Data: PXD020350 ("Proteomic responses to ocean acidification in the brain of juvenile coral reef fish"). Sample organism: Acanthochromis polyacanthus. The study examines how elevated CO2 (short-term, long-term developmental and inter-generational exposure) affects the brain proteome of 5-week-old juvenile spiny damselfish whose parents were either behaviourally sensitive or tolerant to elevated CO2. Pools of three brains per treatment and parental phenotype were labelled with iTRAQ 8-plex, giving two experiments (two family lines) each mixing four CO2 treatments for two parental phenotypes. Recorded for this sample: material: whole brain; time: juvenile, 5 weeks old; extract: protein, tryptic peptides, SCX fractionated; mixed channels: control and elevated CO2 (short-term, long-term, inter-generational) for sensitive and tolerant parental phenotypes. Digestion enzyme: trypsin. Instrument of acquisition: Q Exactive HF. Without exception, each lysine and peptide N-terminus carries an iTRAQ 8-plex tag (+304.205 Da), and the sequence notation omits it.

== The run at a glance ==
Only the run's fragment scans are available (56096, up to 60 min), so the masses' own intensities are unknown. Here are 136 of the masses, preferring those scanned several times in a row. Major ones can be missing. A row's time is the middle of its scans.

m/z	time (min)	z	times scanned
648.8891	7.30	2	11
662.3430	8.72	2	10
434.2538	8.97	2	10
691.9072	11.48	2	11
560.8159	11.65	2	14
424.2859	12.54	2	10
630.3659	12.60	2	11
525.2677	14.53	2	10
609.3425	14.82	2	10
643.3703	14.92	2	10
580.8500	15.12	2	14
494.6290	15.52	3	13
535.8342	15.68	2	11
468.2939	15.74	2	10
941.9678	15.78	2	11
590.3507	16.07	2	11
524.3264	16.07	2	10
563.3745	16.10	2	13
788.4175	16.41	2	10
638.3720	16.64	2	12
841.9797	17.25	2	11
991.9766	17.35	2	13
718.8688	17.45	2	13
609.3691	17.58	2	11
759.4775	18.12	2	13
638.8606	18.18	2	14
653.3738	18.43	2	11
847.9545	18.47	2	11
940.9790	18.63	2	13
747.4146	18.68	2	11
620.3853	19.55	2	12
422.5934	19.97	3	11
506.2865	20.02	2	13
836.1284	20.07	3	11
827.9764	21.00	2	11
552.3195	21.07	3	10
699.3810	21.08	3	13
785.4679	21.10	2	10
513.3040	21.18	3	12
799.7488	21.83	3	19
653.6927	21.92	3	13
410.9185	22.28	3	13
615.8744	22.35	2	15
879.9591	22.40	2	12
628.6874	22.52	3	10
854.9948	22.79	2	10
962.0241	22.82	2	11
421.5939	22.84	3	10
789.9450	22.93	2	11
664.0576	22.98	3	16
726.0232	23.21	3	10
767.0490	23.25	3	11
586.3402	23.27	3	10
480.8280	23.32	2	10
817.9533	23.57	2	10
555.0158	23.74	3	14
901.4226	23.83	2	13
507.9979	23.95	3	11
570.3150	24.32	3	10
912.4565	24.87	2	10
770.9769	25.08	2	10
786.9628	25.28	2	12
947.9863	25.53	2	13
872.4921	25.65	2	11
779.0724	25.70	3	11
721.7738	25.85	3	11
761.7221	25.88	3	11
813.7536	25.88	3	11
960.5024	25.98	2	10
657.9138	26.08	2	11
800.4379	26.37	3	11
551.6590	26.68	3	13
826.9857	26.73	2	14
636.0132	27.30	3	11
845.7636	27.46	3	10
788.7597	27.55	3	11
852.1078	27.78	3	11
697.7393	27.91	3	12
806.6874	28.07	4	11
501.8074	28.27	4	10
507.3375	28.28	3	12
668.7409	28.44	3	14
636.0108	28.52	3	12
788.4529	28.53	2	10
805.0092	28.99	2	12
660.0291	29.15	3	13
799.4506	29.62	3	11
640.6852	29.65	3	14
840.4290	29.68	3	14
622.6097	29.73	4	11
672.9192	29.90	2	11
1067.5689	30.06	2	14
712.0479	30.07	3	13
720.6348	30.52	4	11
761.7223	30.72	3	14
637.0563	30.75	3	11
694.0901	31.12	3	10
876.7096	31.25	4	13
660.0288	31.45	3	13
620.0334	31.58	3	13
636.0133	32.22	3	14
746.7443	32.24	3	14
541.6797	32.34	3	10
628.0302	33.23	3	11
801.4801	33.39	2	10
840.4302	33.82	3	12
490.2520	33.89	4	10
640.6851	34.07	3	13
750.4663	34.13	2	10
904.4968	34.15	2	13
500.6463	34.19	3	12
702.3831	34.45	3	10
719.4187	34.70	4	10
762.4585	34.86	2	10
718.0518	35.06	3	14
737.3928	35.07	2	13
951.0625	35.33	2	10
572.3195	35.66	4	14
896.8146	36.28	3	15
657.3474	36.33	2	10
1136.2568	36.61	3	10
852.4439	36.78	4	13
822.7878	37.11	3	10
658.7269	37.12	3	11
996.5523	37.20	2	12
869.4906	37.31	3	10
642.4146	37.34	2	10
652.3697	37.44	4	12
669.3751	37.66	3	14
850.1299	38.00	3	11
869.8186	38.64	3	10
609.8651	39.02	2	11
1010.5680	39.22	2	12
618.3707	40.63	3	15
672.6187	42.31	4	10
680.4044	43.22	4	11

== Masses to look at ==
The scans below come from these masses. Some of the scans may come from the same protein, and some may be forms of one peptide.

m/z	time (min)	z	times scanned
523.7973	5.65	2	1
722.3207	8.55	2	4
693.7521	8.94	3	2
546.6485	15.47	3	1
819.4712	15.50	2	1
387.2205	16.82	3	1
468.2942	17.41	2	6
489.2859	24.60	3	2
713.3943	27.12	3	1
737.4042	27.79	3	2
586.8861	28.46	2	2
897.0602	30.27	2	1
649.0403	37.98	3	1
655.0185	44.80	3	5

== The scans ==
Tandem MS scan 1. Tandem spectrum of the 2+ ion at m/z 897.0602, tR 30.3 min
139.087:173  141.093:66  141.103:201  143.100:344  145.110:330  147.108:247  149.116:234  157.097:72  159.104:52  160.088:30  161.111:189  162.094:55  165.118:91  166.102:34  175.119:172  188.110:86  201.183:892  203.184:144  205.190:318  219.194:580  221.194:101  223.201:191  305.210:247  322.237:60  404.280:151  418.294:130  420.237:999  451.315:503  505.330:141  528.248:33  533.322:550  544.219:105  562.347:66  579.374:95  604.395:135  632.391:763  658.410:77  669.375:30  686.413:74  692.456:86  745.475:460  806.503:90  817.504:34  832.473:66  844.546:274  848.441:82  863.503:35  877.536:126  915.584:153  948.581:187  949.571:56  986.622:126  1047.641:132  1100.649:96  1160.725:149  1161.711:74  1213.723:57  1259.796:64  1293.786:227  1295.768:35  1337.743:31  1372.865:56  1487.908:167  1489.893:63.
Peptide: DLVIVAANLQK with an M+1 precursor (0.99)
From: Serine/threonine-protein kinase OSR1 (A0A3Q1FR69)
Labelled peaks:
139.087:173(?)  141.093:66(?)  141.103:201(?)  143.100:344(?)  145.110:330(?)  147.108:247(?)  149.116:234(?)  157.097:72(?)  159.104:52(?)  160.088:30(?)  161.111:189(?)  162.094:55(?)  165.118:91(?)  166.102:34(?)  175.119:172(?)  188.110:86(?)  201.183:892(?)  203.184:144(?)  205.190:318(?)  219.194:580(?)  221.194:101(?)  223.201:191(?)  305.210:247(intact tag)  322.237:60(?)  404.280:151(?)  418.294:130(?)  420.237:999(b1)  451.315:503(y1)  505.330:141(a2)  528.248:33(?)  533.322:550(b2)  544.219:105(?)  562.347:66(y2-NH3)  579.374:95(y2)  604.395:135(a3)  632.391:763(b3)  658.410:77(?)  669.375:30(?)  686.413:74(?)  692.456:86(y3)  745.475:460(b4)  806.503:90(y4)  817.504:34(?)  832.473:66(?)  844.546:274(b5)  848.441:82(?)  863.503:35(?)  877.536:126(y5)  915.584:153(b6)  948.581:187(y6)  949.571:56(?)  986.622:126(b7)  1047.641:132(y7)  1100.649:96(b8)  1160.725:149(y8)  1161.711:74(?)  1213.723:57(b9)  1259.796:64(y9)  1293.786:227(?)  1295.768:35(?)  1337.743:31(?)  1372.865:56(y10)  1487.908:167(?)  1489.893:63(?).

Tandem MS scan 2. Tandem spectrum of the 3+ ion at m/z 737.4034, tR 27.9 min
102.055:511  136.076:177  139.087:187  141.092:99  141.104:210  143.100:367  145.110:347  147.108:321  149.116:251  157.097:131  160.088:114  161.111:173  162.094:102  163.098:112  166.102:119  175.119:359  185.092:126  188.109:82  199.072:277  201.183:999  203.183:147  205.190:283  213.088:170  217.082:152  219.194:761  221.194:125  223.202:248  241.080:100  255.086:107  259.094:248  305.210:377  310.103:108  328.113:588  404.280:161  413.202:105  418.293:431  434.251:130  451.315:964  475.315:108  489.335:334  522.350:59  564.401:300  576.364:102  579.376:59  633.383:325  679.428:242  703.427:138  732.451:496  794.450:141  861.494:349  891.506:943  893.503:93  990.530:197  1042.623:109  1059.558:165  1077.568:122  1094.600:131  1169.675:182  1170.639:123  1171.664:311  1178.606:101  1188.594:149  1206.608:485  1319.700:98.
Peptide: LASGVEESEIPDDIK (0.99)
From: a variant or close relative of Serine/threonine-protein kinase OSR1 (A0A3Q1FR69)
Labelled peaks:
102.055:511(immonium E)  136.076:177(?)  139.087:187(?)  141.092:99(?)  141.104:210(?)  143.100:367(?)  145.110:347(?)  147.108:321(?)  149.116:251(?)  157.097:131(?)  160.088:114(?)  161.111:173(?)  162.094:102(?)  163.098:112(?)  166.102:119(?)  175.119:359(?)  185.092:126(?)  188.109:82(?)  199.072:277(?)  201.183:999(?)  203.183:147(?)  205.190:283(?)  213.088:170(?)  217.082:152(?)  219.194:761(?)  221.194:125(?)  223.202:248(?)  241.080:100(?)  255.086:107(?)  259.094:248(?)  305.210:377(intact tag)  310.103:108(?)  328.113:588(int PDD)  404.280:161(?)  413.202:105(?)  418.293:431(b1)  434.251:130(?)  451.315:964(y1)  475.315:108(?)  489.335:334(b2)  522.350:59(?)  564.401:300(y2)  576.364:102(b3)  579.376:59(?)  633.383:325(b4)  679.428:242(y3)  703.427:138(?)  732.451:496(b5)  794.450:141(y4)  861.494:349(b6)  891.506:943(y5)  893.503:93(?)  990.530:197(b7)  1042.623:109(?)  1059.558:165(b8-H2O)  1077.568:122(b8)  1094.600:131(?)  1169.675:182(?)  1170.639:123(?)  1171.664:311(?)  1178.606:101(?)  1188.594:149(b9-H2O)  1206.608:485(b9)  1319.700:98(b10).

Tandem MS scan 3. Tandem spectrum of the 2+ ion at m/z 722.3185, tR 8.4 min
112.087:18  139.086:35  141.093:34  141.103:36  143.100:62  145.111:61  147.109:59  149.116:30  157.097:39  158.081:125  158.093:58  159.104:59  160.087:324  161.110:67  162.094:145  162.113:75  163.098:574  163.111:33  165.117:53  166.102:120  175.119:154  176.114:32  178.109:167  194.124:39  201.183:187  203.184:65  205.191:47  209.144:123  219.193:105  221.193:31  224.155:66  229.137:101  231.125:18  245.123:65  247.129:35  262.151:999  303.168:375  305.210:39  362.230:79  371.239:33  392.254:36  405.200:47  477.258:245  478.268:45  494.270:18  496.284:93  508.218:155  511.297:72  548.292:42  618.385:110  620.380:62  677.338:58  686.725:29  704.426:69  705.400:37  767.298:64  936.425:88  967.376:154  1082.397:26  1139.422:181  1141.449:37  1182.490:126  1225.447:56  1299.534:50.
Peptide: GDAESGDMDSR (0.99)
From: G3BP stress granule assembly factor 2b (A0A3Q1FYS5)
Labelled peaks:
112.087:18(immonium R-NH3)  139.086:35(?)  141.093:34(?)  141.103:36(?)  143.100:62(?)  145.111:61(?)  147.109:59(?)  149.116:30(?)  157.097:39(?)  158.081:125(?)  158.093:58(y1-NH3)  159.104:59(?)  160.087:324(?)  161.110:67(?)  162.094:145(?)  162.113:75(?)  163.098:574(?)  163.111:33(?)  165.117:53(?)  166.102:120(?)  175.119:154(y1)  176.114:32(?)  178.109:167(?)  194.124:39(?)  201.183:187(?)  203.184:65(?)  205.191:47(?)  209.144:123(?)  219.193:105(?)  221.193:31(?)  224.155:66(?)  229.137:101(?)  231.125:18(?)  245.123:65(y2-NH3)  247.129:35(?)  262.151:999(y2)  303.168:375(?)  305.210:39(intact tag)  362.230:79(b1)  371.239:33(?)  392.254:36(?)  405.200:47(?)  477.258:245(b2)  478.268:45(?)  494.270:18(?)  496.284:93(?)  508.218:155(y4)  511.297:72(?)  548.292:42(b3)  618.385:110(?)  620.380:62(?)  677.338:58(b4)  686.725:29(?)  704.426:69(?)  705.400:37(?)  767.298:64(y7)  936.425:88(b7)  967.376:154(y9)  1082.397:26(y10)  1139.422:181(?)  1141.449:37(?)  1182.490:126(b9)  1225.447:56(?)  1299.534:50(?).

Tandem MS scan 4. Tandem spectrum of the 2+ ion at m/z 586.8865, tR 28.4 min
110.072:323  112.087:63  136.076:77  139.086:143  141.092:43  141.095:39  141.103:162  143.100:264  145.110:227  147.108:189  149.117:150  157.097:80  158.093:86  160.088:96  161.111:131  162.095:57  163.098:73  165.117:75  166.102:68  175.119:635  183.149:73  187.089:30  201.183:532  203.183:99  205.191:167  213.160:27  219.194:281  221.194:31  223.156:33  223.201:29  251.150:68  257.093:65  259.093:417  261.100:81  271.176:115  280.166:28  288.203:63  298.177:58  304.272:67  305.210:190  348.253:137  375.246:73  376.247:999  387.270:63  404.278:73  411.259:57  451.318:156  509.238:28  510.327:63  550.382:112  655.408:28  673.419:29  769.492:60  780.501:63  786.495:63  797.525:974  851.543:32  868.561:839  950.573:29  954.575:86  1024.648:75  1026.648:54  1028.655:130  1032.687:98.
Peptide: APISLVLR (0.99)
From: Serine/threonine-protein kinase OSR1 (A0A3Q1FR69)
Labelled peaks:
110.072:323(?)  112.087:63(immonium R-NH3)  136.076:77(?)  139.086:143(?)  141.092:43(?)  141.095:39(?)  141.103:162(?)  143.100:264(?)  145.110:227(?)  147.108:189(?)  149.117:150(?)  157.097:80(?)  158.093:86(y1-NH3)  160.088:96(?)  161.111:131(?)  162.095:57(?)  163.098:73(?)  165.117:75(?)  166.102:68(?)  175.119:635(y1)  183.149:73(?)  187.089:30(?)  201.183:532(?)  203.183:99(?)  205.191:167(?)  213.160:27(?)  219.194:281(?)  221.194:31(?)  223.156:33(?)  223.201:29(?)  251.150:68(?)  257.093:65(?)  259.093:417(?)  261.100:81(?)  271.176:115(y2-NH3)  280.166:28(int PIS-H2O)  288.203:63(y2)  298.177:58(int PIS)  304.272:67(?)  305.210:190(intact tag)  348.253:137(a1)  375.246:73(?)  376.247:999(b1)  387.270:63(y3)  404.278:73(?)  411.259:57(int PISL)  451.318:156(?)  509.238:28(?)  510.327:63(int PISLV)  550.382:112(?)  655.408:28(b4-H2O)  673.419:29(b4)  769.492:60(?)  780.501:63(y7-NH3)  786.495:63(b5)  797.525:974(y7)  851.543:32(?)  868.561:839(?)  950.573:29(?)  954.575:86(?)  1024.648:75(?)  1026.648:54(?)  1028.655:130(?)  1032.687:98(?).

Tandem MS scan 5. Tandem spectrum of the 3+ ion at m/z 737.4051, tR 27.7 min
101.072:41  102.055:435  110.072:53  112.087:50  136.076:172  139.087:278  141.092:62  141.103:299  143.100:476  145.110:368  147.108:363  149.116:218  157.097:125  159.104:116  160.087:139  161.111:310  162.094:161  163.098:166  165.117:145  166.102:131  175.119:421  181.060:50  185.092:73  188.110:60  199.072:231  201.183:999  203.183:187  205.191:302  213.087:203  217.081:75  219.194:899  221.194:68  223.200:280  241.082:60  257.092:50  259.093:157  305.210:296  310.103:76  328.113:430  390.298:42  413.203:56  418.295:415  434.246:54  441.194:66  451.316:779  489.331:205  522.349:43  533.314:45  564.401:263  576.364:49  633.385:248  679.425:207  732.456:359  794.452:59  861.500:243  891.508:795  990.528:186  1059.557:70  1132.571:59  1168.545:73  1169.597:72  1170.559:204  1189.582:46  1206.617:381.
Same precursor as scan 2 and at about the same time. Recurring here: scan 2's b6, b7, b9, y1, y2, y3, y4 and y5.
Peptide: LASGVEESEIPDDIK (0.99)
From: a variant or close relative of Serine/threonine-protein kinase OSR1 (A0A3Q1FR69)
Labelled peaks:
101.072:41(?)  102.055:435(immonium E)  110.072:53(?)  112.087:50(?)  136.076:172(?)  139.087:278(?)  141.092:62(?)  141.103:299(?)  143.100:476(?)  145.110:368(?)  147.108:363(?)  149.116:218(?)  157.097:125(?)  159.104:116(?)  160.087:139(?)  161.111:310(?)  162.094:161(?)  163.098:166(?)  165.117:145(?)  166.102:131(?)  175.119:421(?)  181.060:50(?)  185.092:73(?)  188.110:60(?)  199.072:231(?)  201.183:999(?)  203.183:187(?)  205.191:302(?)  213.087:203(?)  217.081:75(?)  219.194:899(?)  221.194:68(?)  223.200:280(?)  241.082:60(?)  257.092:50(?)  259.093:157(?)  305.210:296(intact tag)  310.103:76(?)  328.113:430(int PDD)  390.298:42(a1)  413.203:56(?)  418.295:415(b1)  434.246:54(?)  441.194:66(int IPDD)  451.316:779(y1)  489.331:205(b2)  522.349:43(?)  533.314:45(?)  564.401:263(y2)  576.364:49(b3)  633.385:248(b4)  679.425:207(y3)  732.456:359(b5)  794.452:59(y4)  861.500:243(b6)  891.508:795(y5)  990.528:186(b7)  1059.557:70(b8-H2O)  1132.571:59(?)  1168.545:73(?)  1169.597:72(?)  1170.559:204(?)  1189.582:46(?)  1206.617:381(b9).

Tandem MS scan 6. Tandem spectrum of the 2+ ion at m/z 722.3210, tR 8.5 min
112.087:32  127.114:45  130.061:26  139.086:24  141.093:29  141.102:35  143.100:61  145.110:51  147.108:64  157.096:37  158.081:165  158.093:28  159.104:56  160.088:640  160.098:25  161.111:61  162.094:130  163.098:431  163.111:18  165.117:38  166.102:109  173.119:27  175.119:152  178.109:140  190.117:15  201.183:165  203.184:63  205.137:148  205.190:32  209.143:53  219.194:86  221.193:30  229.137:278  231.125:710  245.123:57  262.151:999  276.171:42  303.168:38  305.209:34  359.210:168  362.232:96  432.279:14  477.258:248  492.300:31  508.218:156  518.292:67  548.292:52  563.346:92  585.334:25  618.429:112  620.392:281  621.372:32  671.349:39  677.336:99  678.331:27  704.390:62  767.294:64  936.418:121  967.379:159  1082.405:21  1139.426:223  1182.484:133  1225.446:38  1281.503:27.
Same precursor as scan 3 and at about the same time. The peaks in common include that scan's b7, b9, y1, y2, y4, y7, y9 and y10.
Peptide: GDAESGDMDSR (0.99)
From: G3BP stress granule assembly factor 2b (A0A3Q1FYS5)
Labelled peaks:
112.087:32(immonium R-NH3)  127.114:45(?)  130.061:26(?)  139.086:24(?)  141.093:29(?)  141.102:35(?)  143.100:61(?)  145.110:51(?)  147.108:64(?)  157.096:37(?)  158.081:165(?)  158.093:28(y1-NH3)  159.104:56(?)  160.088:640(?)  160.098:25(?)  161.111:61(?)  162.094:130(?)  163.098:431(?)  163.111:18(?)  165.117:38(?)  166.102:109(?)  173.119:27(?)  175.119:152(y1)  178.109:140(?)  190.117:15(?)  201.183:165(?)  203.184:63(?)  205.137:148(?)  205.190:32(?)  209.143:53(?)  219.194:86(?)  221.193:30(?)  229.137:278(?)  231.125:710(?)  245.123:57(y2-NH3)  262.151:999(y2)  276.171:42(?)  303.168:38(?)  305.209:34(intact tag)  359.210:168(?)  362.232:96(b1)  432.279:14(?)  477.258:248(b2)  492.300:31(?)  508.218:156(y4)  518.292:67(?)  548.292:52(b3)  563.346:92(?)  585.334:25(?)  618.429:112(?)  620.392:281(?)  621.372:32(?)  671.349:39(?)  677.336:99(b4)  678.331:27(?)  704.390:62(?)  767.294:64(y7)  936.418:121(b7)  967.379:159(y9)  1082.405:21(y10)  1139.426:223(?)  1182.484:133(b9)  1225.446:38(?)  1281.503:27(?).

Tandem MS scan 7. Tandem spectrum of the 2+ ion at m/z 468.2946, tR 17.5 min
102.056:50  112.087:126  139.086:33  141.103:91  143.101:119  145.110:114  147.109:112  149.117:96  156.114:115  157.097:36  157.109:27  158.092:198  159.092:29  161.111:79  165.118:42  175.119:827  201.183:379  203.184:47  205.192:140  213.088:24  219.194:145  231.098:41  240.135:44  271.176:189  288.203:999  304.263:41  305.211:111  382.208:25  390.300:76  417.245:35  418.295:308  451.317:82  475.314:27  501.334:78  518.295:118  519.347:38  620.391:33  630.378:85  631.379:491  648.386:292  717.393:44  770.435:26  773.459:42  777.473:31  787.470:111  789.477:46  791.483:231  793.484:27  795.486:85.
Peptide: unassigned

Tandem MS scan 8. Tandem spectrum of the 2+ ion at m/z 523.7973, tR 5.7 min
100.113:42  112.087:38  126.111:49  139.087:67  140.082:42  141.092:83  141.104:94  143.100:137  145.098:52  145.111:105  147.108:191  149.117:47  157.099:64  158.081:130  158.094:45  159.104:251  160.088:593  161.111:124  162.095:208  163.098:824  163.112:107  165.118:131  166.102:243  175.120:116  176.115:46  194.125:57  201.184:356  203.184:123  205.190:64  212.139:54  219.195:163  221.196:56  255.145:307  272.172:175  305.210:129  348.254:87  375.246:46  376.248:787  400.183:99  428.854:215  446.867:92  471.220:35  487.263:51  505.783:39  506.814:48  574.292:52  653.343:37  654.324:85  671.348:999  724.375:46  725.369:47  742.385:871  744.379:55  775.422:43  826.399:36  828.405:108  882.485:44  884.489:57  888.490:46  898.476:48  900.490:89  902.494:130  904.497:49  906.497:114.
Peptide: APSSQPR (0.98)
From: G3BP stress granule assembly factor 2b (A0A3Q1FYS5)
Labelled peaks:
100.113:42(?)  112.087:38(immonium R-NH3)  126.111:49(?)  139.087:67(?)  140.082:42(?)  141.092:83(?)  141.104:94(?)  143.100:137(?)  145.098:52(?)  145.111:105(?)  147.108:191(?)  149.117:47(?)  157.099:64(?)  158.081:130(?)  158.094:45(y1-NH3)  159.104:251(?)  160.088:593(?)  161.111:124(?)  162.095:208(?)  163.098:824(?)  163.112:107(?)  165.118:131(?)  166.102:243(?)  175.120:116(y1)  176.115:46(?)  194.125:57(?)  201.184:356(?)  203.184:123(?)  205.190:64(?)  212.139:54(?)  219.195:163(?)  221.196:56(?)  255.145:307(y2-NH3)  272.172:175(y2)  305.210:129(?)  348.254:87(a1)  375.246:46(?)  376.248:787(b1)  400.183:99(int PSSQ)  428.854:215(?)  446.867:92(?)  471.220:35(?)  487.263:51(y4)  505.783:39(?)  506.814:48(?)  574.292:52(y5)  653.343:37(y6-H2O)  654.324:85(y6-NH3)  671.348:999(y6)  724.375:46(?)  725.369:47(?)  742.385:871(?)  744.379:55(?)  775.422:43(b5)  826.399:36(?)  828.405:108(?)  882.485:44(?)  884.489:57(?)  888.490:46(?)  898.476:48(?)  900.490:89(?)  902.494:130(?)  904.497:49(?)  906.497:114(?).

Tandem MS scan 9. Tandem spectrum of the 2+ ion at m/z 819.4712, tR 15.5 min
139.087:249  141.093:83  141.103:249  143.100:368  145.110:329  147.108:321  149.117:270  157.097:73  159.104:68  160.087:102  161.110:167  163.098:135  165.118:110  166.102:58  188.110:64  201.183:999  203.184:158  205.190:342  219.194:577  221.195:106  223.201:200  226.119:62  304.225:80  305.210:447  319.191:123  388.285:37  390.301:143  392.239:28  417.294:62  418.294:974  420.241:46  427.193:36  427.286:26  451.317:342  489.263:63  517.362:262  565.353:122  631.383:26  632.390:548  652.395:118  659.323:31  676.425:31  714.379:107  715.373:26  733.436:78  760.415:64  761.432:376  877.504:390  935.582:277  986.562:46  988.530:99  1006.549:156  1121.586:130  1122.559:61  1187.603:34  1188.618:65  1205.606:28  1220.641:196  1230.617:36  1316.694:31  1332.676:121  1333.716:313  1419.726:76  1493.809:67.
Peptide: IVDEPQSNK (0.99)
From: Serine/threonine-protein kinase OSR1 (A0A3Q1FR69)
Labelled peaks:
139.087:249(?)  141.093:83(?)  141.103:249(?)  143.100:368(?)  145.110:329(?)  147.108:321(?)  149.117:270(?)  157.097:73(?)  159.104:68(?)  160.087:102(?)  161.110:167(?)  163.098:135(?)  165.118:110(?)  166.102:58(?)  188.110:64(?)  201.183:999(?)  203.184:158(?)  205.190:342(?)  219.194:577(?)  221.195:106(?)  223.201:200(?)  226.119:62(?)  304.225:80(?)  305.210:447(intact tag)  319.191:123(?)  388.285:37(?)  390.301:143(a1)  392.239:28(?)  417.294:62(?)  418.294:974(b1)  420.241:46(?)  427.193:36(int PQSN)  427.286:26(?)  451.317:342(y1)  489.263:63(?)  517.362:262(b2)  565.353:122(y2)  631.383:26(?)  632.390:548(b3)  652.395:118(y3)  659.323:31(?)  676.425:31(?)  714.379:107(?)  715.373:26(?)  733.436:78(a4)  760.415:64(?)  761.432:376(b4)  877.504:390(y5)  935.582:277(?)  986.562:46(b6)  988.530:99(y6-H2O)  1006.549:156(y6)  1121.586:130(y7)  1122.559:61(?)  1187.603:34(b8)  1188.618:65(?)  1205.606:28(?)  1220.641:196(y8)  1230.617:36(?)  1316.694:31(?)  1332.676:121(?)  1333.716:313(?)  1419.726:76(?)  1493.809:67(?).

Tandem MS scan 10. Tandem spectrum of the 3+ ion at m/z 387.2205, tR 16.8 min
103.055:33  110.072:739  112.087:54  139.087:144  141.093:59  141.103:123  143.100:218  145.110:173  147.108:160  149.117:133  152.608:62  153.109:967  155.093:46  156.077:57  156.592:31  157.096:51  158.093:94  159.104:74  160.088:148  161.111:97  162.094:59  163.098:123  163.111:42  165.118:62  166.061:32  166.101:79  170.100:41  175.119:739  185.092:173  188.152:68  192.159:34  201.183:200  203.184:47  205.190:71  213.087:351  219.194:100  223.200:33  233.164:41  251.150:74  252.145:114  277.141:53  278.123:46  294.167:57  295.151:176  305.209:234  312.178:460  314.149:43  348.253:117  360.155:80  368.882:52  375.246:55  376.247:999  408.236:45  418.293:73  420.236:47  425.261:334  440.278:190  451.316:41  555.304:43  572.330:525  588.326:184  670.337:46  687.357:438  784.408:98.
Peptide: APDFLHR (0.99)
From: G3BP stress granule assembly factor 2b (A0A3Q1FYS5)
Labelled peaks:
103.055:33(?)  110.072:739(immonium H)  112.087:54(immonium R-NH3)  139.087:144(?)  141.093:59(?)  141.103:123(?)  143.100:218(?)  145.110:173(?)  147.108:160(?)  149.117:133(?)  152.608:62(?)  153.109:967(?)  155.093:46(?)  156.077:57(?)  156.592:31(y2++)  157.096:51(?)  158.093:94(y1-NH3)  159.104:74(?)  160.088:148(?)  161.111:97(?)  162.094:59(?)  163.098:123(?)  163.111:42(?)  165.118:62(?)  166.061:32(?)  166.101:79(?)  170.100:41(?)  175.119:739(y1)  185.092:173(int PD-CO)  188.152:68(?)  192.159:34(?)  201.183:200(?)  203.184:47(?)  205.190:71(?)  213.087:351(int PD)  219.194:100(?)  223.200:33(?)  233.164:41(?)  251.150:74(int LH)  252.145:114(?)  277.141:53(?)  278.123:46(?)  294.167:57(y2-H2O)  295.151:176(y2-NH3)  305.209:234(?)  312.178:460(y2)  314.149:43(?)  348.253:117(a1)  360.155:80(int PDF)  368.882:52(?)  375.246:55(?)  376.247:999(b1)  408.236:45(y3-NH3)  418.293:73(?)  420.236:47(?)  425.261:334(y3)  440.278:190(?)  451.316:41(?)  555.304:43(y4-NH3)  572.330:525(y4)  588.326:184(b3)  670.337:46(?)  687.357:438(y5)  784.408:98(y6).

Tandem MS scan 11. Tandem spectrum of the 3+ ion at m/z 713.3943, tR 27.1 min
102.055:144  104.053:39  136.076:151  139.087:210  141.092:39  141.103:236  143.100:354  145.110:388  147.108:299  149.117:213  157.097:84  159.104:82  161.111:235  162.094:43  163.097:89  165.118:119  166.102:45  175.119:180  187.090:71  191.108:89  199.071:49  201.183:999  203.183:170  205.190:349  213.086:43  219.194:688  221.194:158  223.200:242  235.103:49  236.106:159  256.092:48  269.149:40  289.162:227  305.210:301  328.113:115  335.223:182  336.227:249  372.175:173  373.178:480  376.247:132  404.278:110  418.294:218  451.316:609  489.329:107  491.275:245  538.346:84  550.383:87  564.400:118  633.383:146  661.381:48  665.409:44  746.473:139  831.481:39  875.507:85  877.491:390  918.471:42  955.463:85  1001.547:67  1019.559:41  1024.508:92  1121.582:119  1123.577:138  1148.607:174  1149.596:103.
Peptide: LASGIEGSEIPDDVK (0.99)
From: Serine/threonine-protein kinase OSR1 (A0A3Q1FR69)
Labelled peaks:
102.055:144(immonium E)  104.053:39(?)  136.076:151(?)  139.087:210(?)  141.092:39(?)  141.103:236(?)  143.100:354(?)  145.110:388(?)  147.108:299(?)  149.117:213(?)  157.097:84(?)  159.104:82(?)  161.111:235(?)  162.094:43(?)  163.097:89(?)  165.118:119(?)  166.102:45(?)  175.119:180(?)  187.090:71(?)  191.108:89(?)  199.071:49(?)  201.183:999(?)  203.183:170(?)  205.190:349(?)  213.086:43(?)  219.194:688(?)  221.194:158(?)  223.200:242(?)  235.103:49(?)  236.106:159(?)  256.092:48(?)  269.149:40(?)  289.162:227(?)  305.210:301(intact tag)  328.113:115(?)  335.223:182(?)  336.227:249(?)  372.175:173(?)  373.178:480(?)  376.247:132(?)  404.278:110(?)  418.294:218(b1)  451.316:609(y1)  489.329:107(b2)  491.275:245(?)  538.346:84(?)  550.383:87(y2)  564.400:118(?)  633.383:146(b4)  661.381:48(?)  665.409:44(y3)  746.473:139(b5)  831.481:39(?)  875.507:85(b6)  877.491:390(y5)  918.471:42(?)  955.463:85(?)  1001.547:67(b8-H2O)  1019.559:41(b8)  1024.508:92(?)  1121.582:119(?)  1123.577:138(?)  1148.607:174(b9)  1149.596:103(?).

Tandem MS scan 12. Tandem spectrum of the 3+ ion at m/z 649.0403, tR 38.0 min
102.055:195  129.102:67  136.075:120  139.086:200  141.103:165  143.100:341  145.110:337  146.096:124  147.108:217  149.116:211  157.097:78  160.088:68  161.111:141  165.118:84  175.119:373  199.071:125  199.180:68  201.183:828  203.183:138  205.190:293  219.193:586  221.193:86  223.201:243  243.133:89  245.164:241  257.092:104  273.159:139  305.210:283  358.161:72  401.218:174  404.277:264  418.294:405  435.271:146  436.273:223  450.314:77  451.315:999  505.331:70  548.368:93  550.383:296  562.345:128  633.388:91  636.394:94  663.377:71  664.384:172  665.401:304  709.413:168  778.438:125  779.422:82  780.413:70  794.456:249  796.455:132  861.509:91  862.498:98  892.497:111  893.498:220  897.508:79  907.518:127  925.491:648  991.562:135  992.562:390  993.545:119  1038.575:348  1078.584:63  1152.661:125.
Peptide: ISGFSELIEDVK (0.99)
From: Chimaerin (A0A3Q1EV50)
Labelled peaks:
102.055:195(immonium E)  129.102:67(?)  136.075:120(?)  139.086:200(?)  141.103:165(?)  143.100:341(?)  145.110:337(?)  146.096:124(?)  147.108:217(?)  149.116:211(?)  157.097:78(?)  160.088:68(?)  161.111:141(?)  165.118:84(?)  175.119:373(?)  199.071:125(?)  199.180:68(?)  201.183:828(?)  203.183:138(?)  205.190:293(?)  219.193:586(?)  221.193:86(?)  223.201:243(?)  243.133:89(?)  245.164:241(?)  257.092:104(?)  273.159:139(?)  305.210:283(intact tag)  358.161:72(int IED)  401.218:174(?)  404.277:264(?)  418.294:405(b1)  435.271:146(?)  436.273:223(?)  450.314:77(?)  451.315:999(y1)  505.331:70(b2)  548.368:93(?)  550.383:296(y2)  562.345:128(b3)  633.388:91(?)  636.394:94(?)  663.377:71(?)  664.384:172(?)  665.401:304(y3)  709.413:168(b4)  778.438:125(b5-H2O)  779.422:82(?)  780.413:70(?)  794.456:249(y4)  796.455:132(b5)  861.509:91(?)  862.498:98(?)  892.497:111(?)  893.498:220(?)  897.508:79(?)  907.518:127(y5)  925.491:648(b6)  991.562:135(?)  992.562:390(?)  993.545:119(?)  1038.575:348(b7)  1078.584:63(?)  1152.661:125(?).

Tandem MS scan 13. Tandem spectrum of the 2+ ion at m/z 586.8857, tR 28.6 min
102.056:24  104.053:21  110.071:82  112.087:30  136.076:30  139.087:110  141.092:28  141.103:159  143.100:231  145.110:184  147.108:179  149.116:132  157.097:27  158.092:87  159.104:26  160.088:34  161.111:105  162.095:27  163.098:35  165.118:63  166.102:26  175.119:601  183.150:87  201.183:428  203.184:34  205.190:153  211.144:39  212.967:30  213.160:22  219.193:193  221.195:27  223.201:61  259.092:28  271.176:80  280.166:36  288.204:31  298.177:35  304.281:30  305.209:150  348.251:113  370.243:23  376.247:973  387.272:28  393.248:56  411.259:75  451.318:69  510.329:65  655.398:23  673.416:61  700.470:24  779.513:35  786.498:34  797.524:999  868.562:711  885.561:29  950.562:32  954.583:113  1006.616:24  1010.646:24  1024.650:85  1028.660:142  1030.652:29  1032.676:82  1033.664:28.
Same precursor as scan 4 and at about the same time. Shared peaks include scan 4's b1, b4, b5, y1, y2, y3 and y7.
Peptide: APISLVLR (0.99)
From: Serine/threonine-protein kinase OSR1 (A0A3Q1FR69)
Labelled peaks:
102.056:24(?)  104.053:21(?)  110.071:82(?)  112.087:30(immonium R-NH3)  136.076:30(?)  139.087:110(?)  141.092:28(?)  141.103:159(?)  143.100:231(?)  145.110:184(?)  147.108:179(?)  149.116:132(?)  157.097:27(?)  158.092:87(y1-NH3)  159.104:26(?)  160.088:34(?)  161.111:105(?)  162.095:27(?)  163.098:35(?)  165.118:63(?)  166.102:26(?)  175.119:601(y1)  183.150:87(int PI-CO)  201.183:428(?)  203.184:34(?)  205.190:153(?)  211.144:39(int PI)  212.967:30(?)  213.160:22(int LV)  219.193:193(?)  221.195:27(?)  223.201:61(?)  259.092:28(?)  271.176:80(y2-NH3)  280.166:36(int PIS-H2O)  288.204:31(y2)  298.177:35(int PIS)  304.281:30(?)  305.209:150(?)  348.251:113(a1)  370.243:23(y3-NH3)  376.247:973(b1)  387.272:28(y3)  393.248:56(?)  411.259:75(int PISL)  451.318:69(?)  510.329:65(int PISLV)  655.398:23(b4-H2O)  673.416:61(b4)  700.470:24(y6)  779.513:35(y7-H2O)  786.498:34(b5)  797.524:999(y7)  868.562:711(?)  885.561:29(b6)  950.562:32(?)  954.583:113(?)  1006.616:24(?)  1010.646:24(?)  1024.650:85(?)  1028.660:142(?)  1030.652:29(?)  1032.676:82(?)  1033.664:28(?).

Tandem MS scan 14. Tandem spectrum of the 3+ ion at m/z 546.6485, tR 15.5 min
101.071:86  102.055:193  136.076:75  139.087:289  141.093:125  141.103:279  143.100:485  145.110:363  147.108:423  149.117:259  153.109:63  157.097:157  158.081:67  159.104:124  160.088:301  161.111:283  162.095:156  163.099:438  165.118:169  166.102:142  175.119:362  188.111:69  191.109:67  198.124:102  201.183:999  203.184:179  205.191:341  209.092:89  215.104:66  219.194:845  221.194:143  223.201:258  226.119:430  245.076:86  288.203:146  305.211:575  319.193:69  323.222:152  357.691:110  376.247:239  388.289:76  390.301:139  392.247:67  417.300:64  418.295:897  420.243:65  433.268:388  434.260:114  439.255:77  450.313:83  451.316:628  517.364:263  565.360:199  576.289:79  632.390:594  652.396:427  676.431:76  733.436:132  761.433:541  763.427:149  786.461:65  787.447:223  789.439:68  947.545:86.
The same neutral mass as scan 9, in a different charge state and at about the same time. Shared peaks include scan 9's b1, b2, b3, b4, y1, y2 and y3.
Peptide: IVDEPQSNK (0.99)
From: Serine/threonine-protein kinase OSR1 (A0A3Q1FR69)
Labelled peaks:
101.071:86(immonium Q)  102.055:193(immonium E)  136.076:75(?)  139.087:289(?)  141.093:125(?)  141.103:279(?)  143.100:485(?)  145.110:363(?)  147.108:423(?)  149.117:259(?)  153.109:63(?)  157.097:157(?)  158.081:67(?)  159.104:124(?)  160.088:301(?)  161.111:283(?)  162.095:156(?)  163.099:438(?)  165.118:169(?)  166.102:142(?)  175.119:362(?)  188.111:69(?)  191.109:67(?)  198.124:102(?)  201.183:999(?)  203.184:179(?)  205.191:341(?)  209.092:89(?)  215.104:66(?)  219.194:845(?)  221.194:143(?)  223.201:258(?)  226.119:430(?)  245.076:86(?)  288.203:146(?)  305.211:575(intact tag)  319.193:69(?)  323.222:152(?)  357.691:110(?)  376.247:239(?)  388.289:76(?)  390.301:139(a1)  392.247:67(?)  417.300:64(?)  418.295:897(b1)  420.243:65(?)  433.268:388(?)  434.260:114(?)  439.255:77(y5++)  450.313:83(?)  451.316:628(y1)  517.364:263(b2)  565.360:199(y2)  576.289:79(?)  632.390:594(b3)  652.396:427(y3)  676.431:76(?)  733.436:132(a4)  761.433:541(b4)  763.427:149(y4-NH3)  786.461:65(?)  787.447:223(?)  789.439:68(?)  947.545:86(?).

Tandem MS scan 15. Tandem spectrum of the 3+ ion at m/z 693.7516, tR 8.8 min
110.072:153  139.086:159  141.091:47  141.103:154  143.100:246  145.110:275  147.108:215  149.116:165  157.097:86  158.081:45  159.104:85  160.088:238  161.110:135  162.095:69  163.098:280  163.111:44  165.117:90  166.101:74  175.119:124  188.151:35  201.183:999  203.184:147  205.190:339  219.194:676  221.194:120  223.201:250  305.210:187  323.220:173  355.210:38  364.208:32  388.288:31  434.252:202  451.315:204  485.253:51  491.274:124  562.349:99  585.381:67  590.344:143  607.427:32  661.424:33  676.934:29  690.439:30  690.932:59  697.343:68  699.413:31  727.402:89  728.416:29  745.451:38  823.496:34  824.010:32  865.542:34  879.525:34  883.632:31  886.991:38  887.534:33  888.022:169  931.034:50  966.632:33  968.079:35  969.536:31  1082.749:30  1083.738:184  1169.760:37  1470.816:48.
Peptide: none found

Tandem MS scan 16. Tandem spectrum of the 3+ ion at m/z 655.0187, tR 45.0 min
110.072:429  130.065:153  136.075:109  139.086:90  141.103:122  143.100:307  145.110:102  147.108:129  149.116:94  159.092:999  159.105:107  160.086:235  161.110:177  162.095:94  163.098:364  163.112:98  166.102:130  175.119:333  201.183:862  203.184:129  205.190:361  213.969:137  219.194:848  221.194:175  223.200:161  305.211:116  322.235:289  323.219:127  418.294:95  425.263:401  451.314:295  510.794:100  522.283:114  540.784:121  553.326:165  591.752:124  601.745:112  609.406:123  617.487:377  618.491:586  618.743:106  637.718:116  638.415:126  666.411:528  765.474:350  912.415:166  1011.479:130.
Peptide: not identified

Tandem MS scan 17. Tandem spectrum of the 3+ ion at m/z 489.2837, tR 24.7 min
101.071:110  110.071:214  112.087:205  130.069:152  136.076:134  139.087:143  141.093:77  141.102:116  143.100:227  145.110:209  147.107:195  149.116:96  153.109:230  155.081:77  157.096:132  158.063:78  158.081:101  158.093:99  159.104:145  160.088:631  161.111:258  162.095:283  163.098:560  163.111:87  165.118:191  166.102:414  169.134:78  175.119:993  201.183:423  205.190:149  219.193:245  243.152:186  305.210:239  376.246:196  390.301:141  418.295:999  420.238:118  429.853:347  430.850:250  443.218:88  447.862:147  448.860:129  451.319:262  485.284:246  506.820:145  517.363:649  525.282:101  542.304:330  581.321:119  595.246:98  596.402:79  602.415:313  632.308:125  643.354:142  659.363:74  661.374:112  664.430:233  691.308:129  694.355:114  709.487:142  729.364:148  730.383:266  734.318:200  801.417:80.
Peptide: no reliable match

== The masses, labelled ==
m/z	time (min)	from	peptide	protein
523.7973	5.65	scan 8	APSSQPR	G3BP stress granule assembly factor 2b (A0A3Q1FYS5)
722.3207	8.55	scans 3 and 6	GDAESGDMDSR	G3BP stress granule assembly factor 2b (A0A3Q1FYS5)
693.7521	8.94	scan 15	not assigned	-
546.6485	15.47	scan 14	IVDEPQSNK	Serine/threonine-protein kinase OSR1 (A0A3Q1FR69)
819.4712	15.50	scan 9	IVDEPQSNK	Serine/threonine-protein kinase OSR1 (A0A3Q1FR69)
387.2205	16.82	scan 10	APDFLHR	G3BP stress granule assembly factor 2b (A0A3Q1FYS5)
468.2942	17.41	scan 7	not assigned	-
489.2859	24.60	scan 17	not assigned	-
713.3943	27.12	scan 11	LASGIEGSEIPDDVK	Serine/threonine-protein kinase OSR1 (A0A3Q1FR69)
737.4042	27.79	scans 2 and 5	LASGVEESEIPDDIK	a variant or close relative of Serine/threonine-protein kinase OSR1 (A0A3Q1FR69)
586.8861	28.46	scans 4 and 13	APISLVLR	Serine/threonine-protein kinase OSR1 (A0A3Q1FR69)
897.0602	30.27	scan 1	DLVIVAANLQK with an M+1 precursor	Serine/threonine-protein kinase OSR1 (A0A3Q1FR69)
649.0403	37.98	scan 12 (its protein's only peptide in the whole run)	ISGFSELIEDVK	Chimaerin (A0A3Q1EV50) (rests on one peptide)
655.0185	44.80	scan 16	not assigned	-

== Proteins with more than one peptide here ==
- Scans 1, 2, 4, 5, 9, 11, 13 and 14: 5 peptides of Serine/threonine-protein kinase OSR1 (A0A3Q1FR69) or of its close relatives.
- Scans 3, 6, 8 and 10: 3 peptides of G3BP stress granule assembly factor 2b (A0A3Q1FYS5). These scans cover residues 26-32, 273-279 and 335-345 of its 508 residues.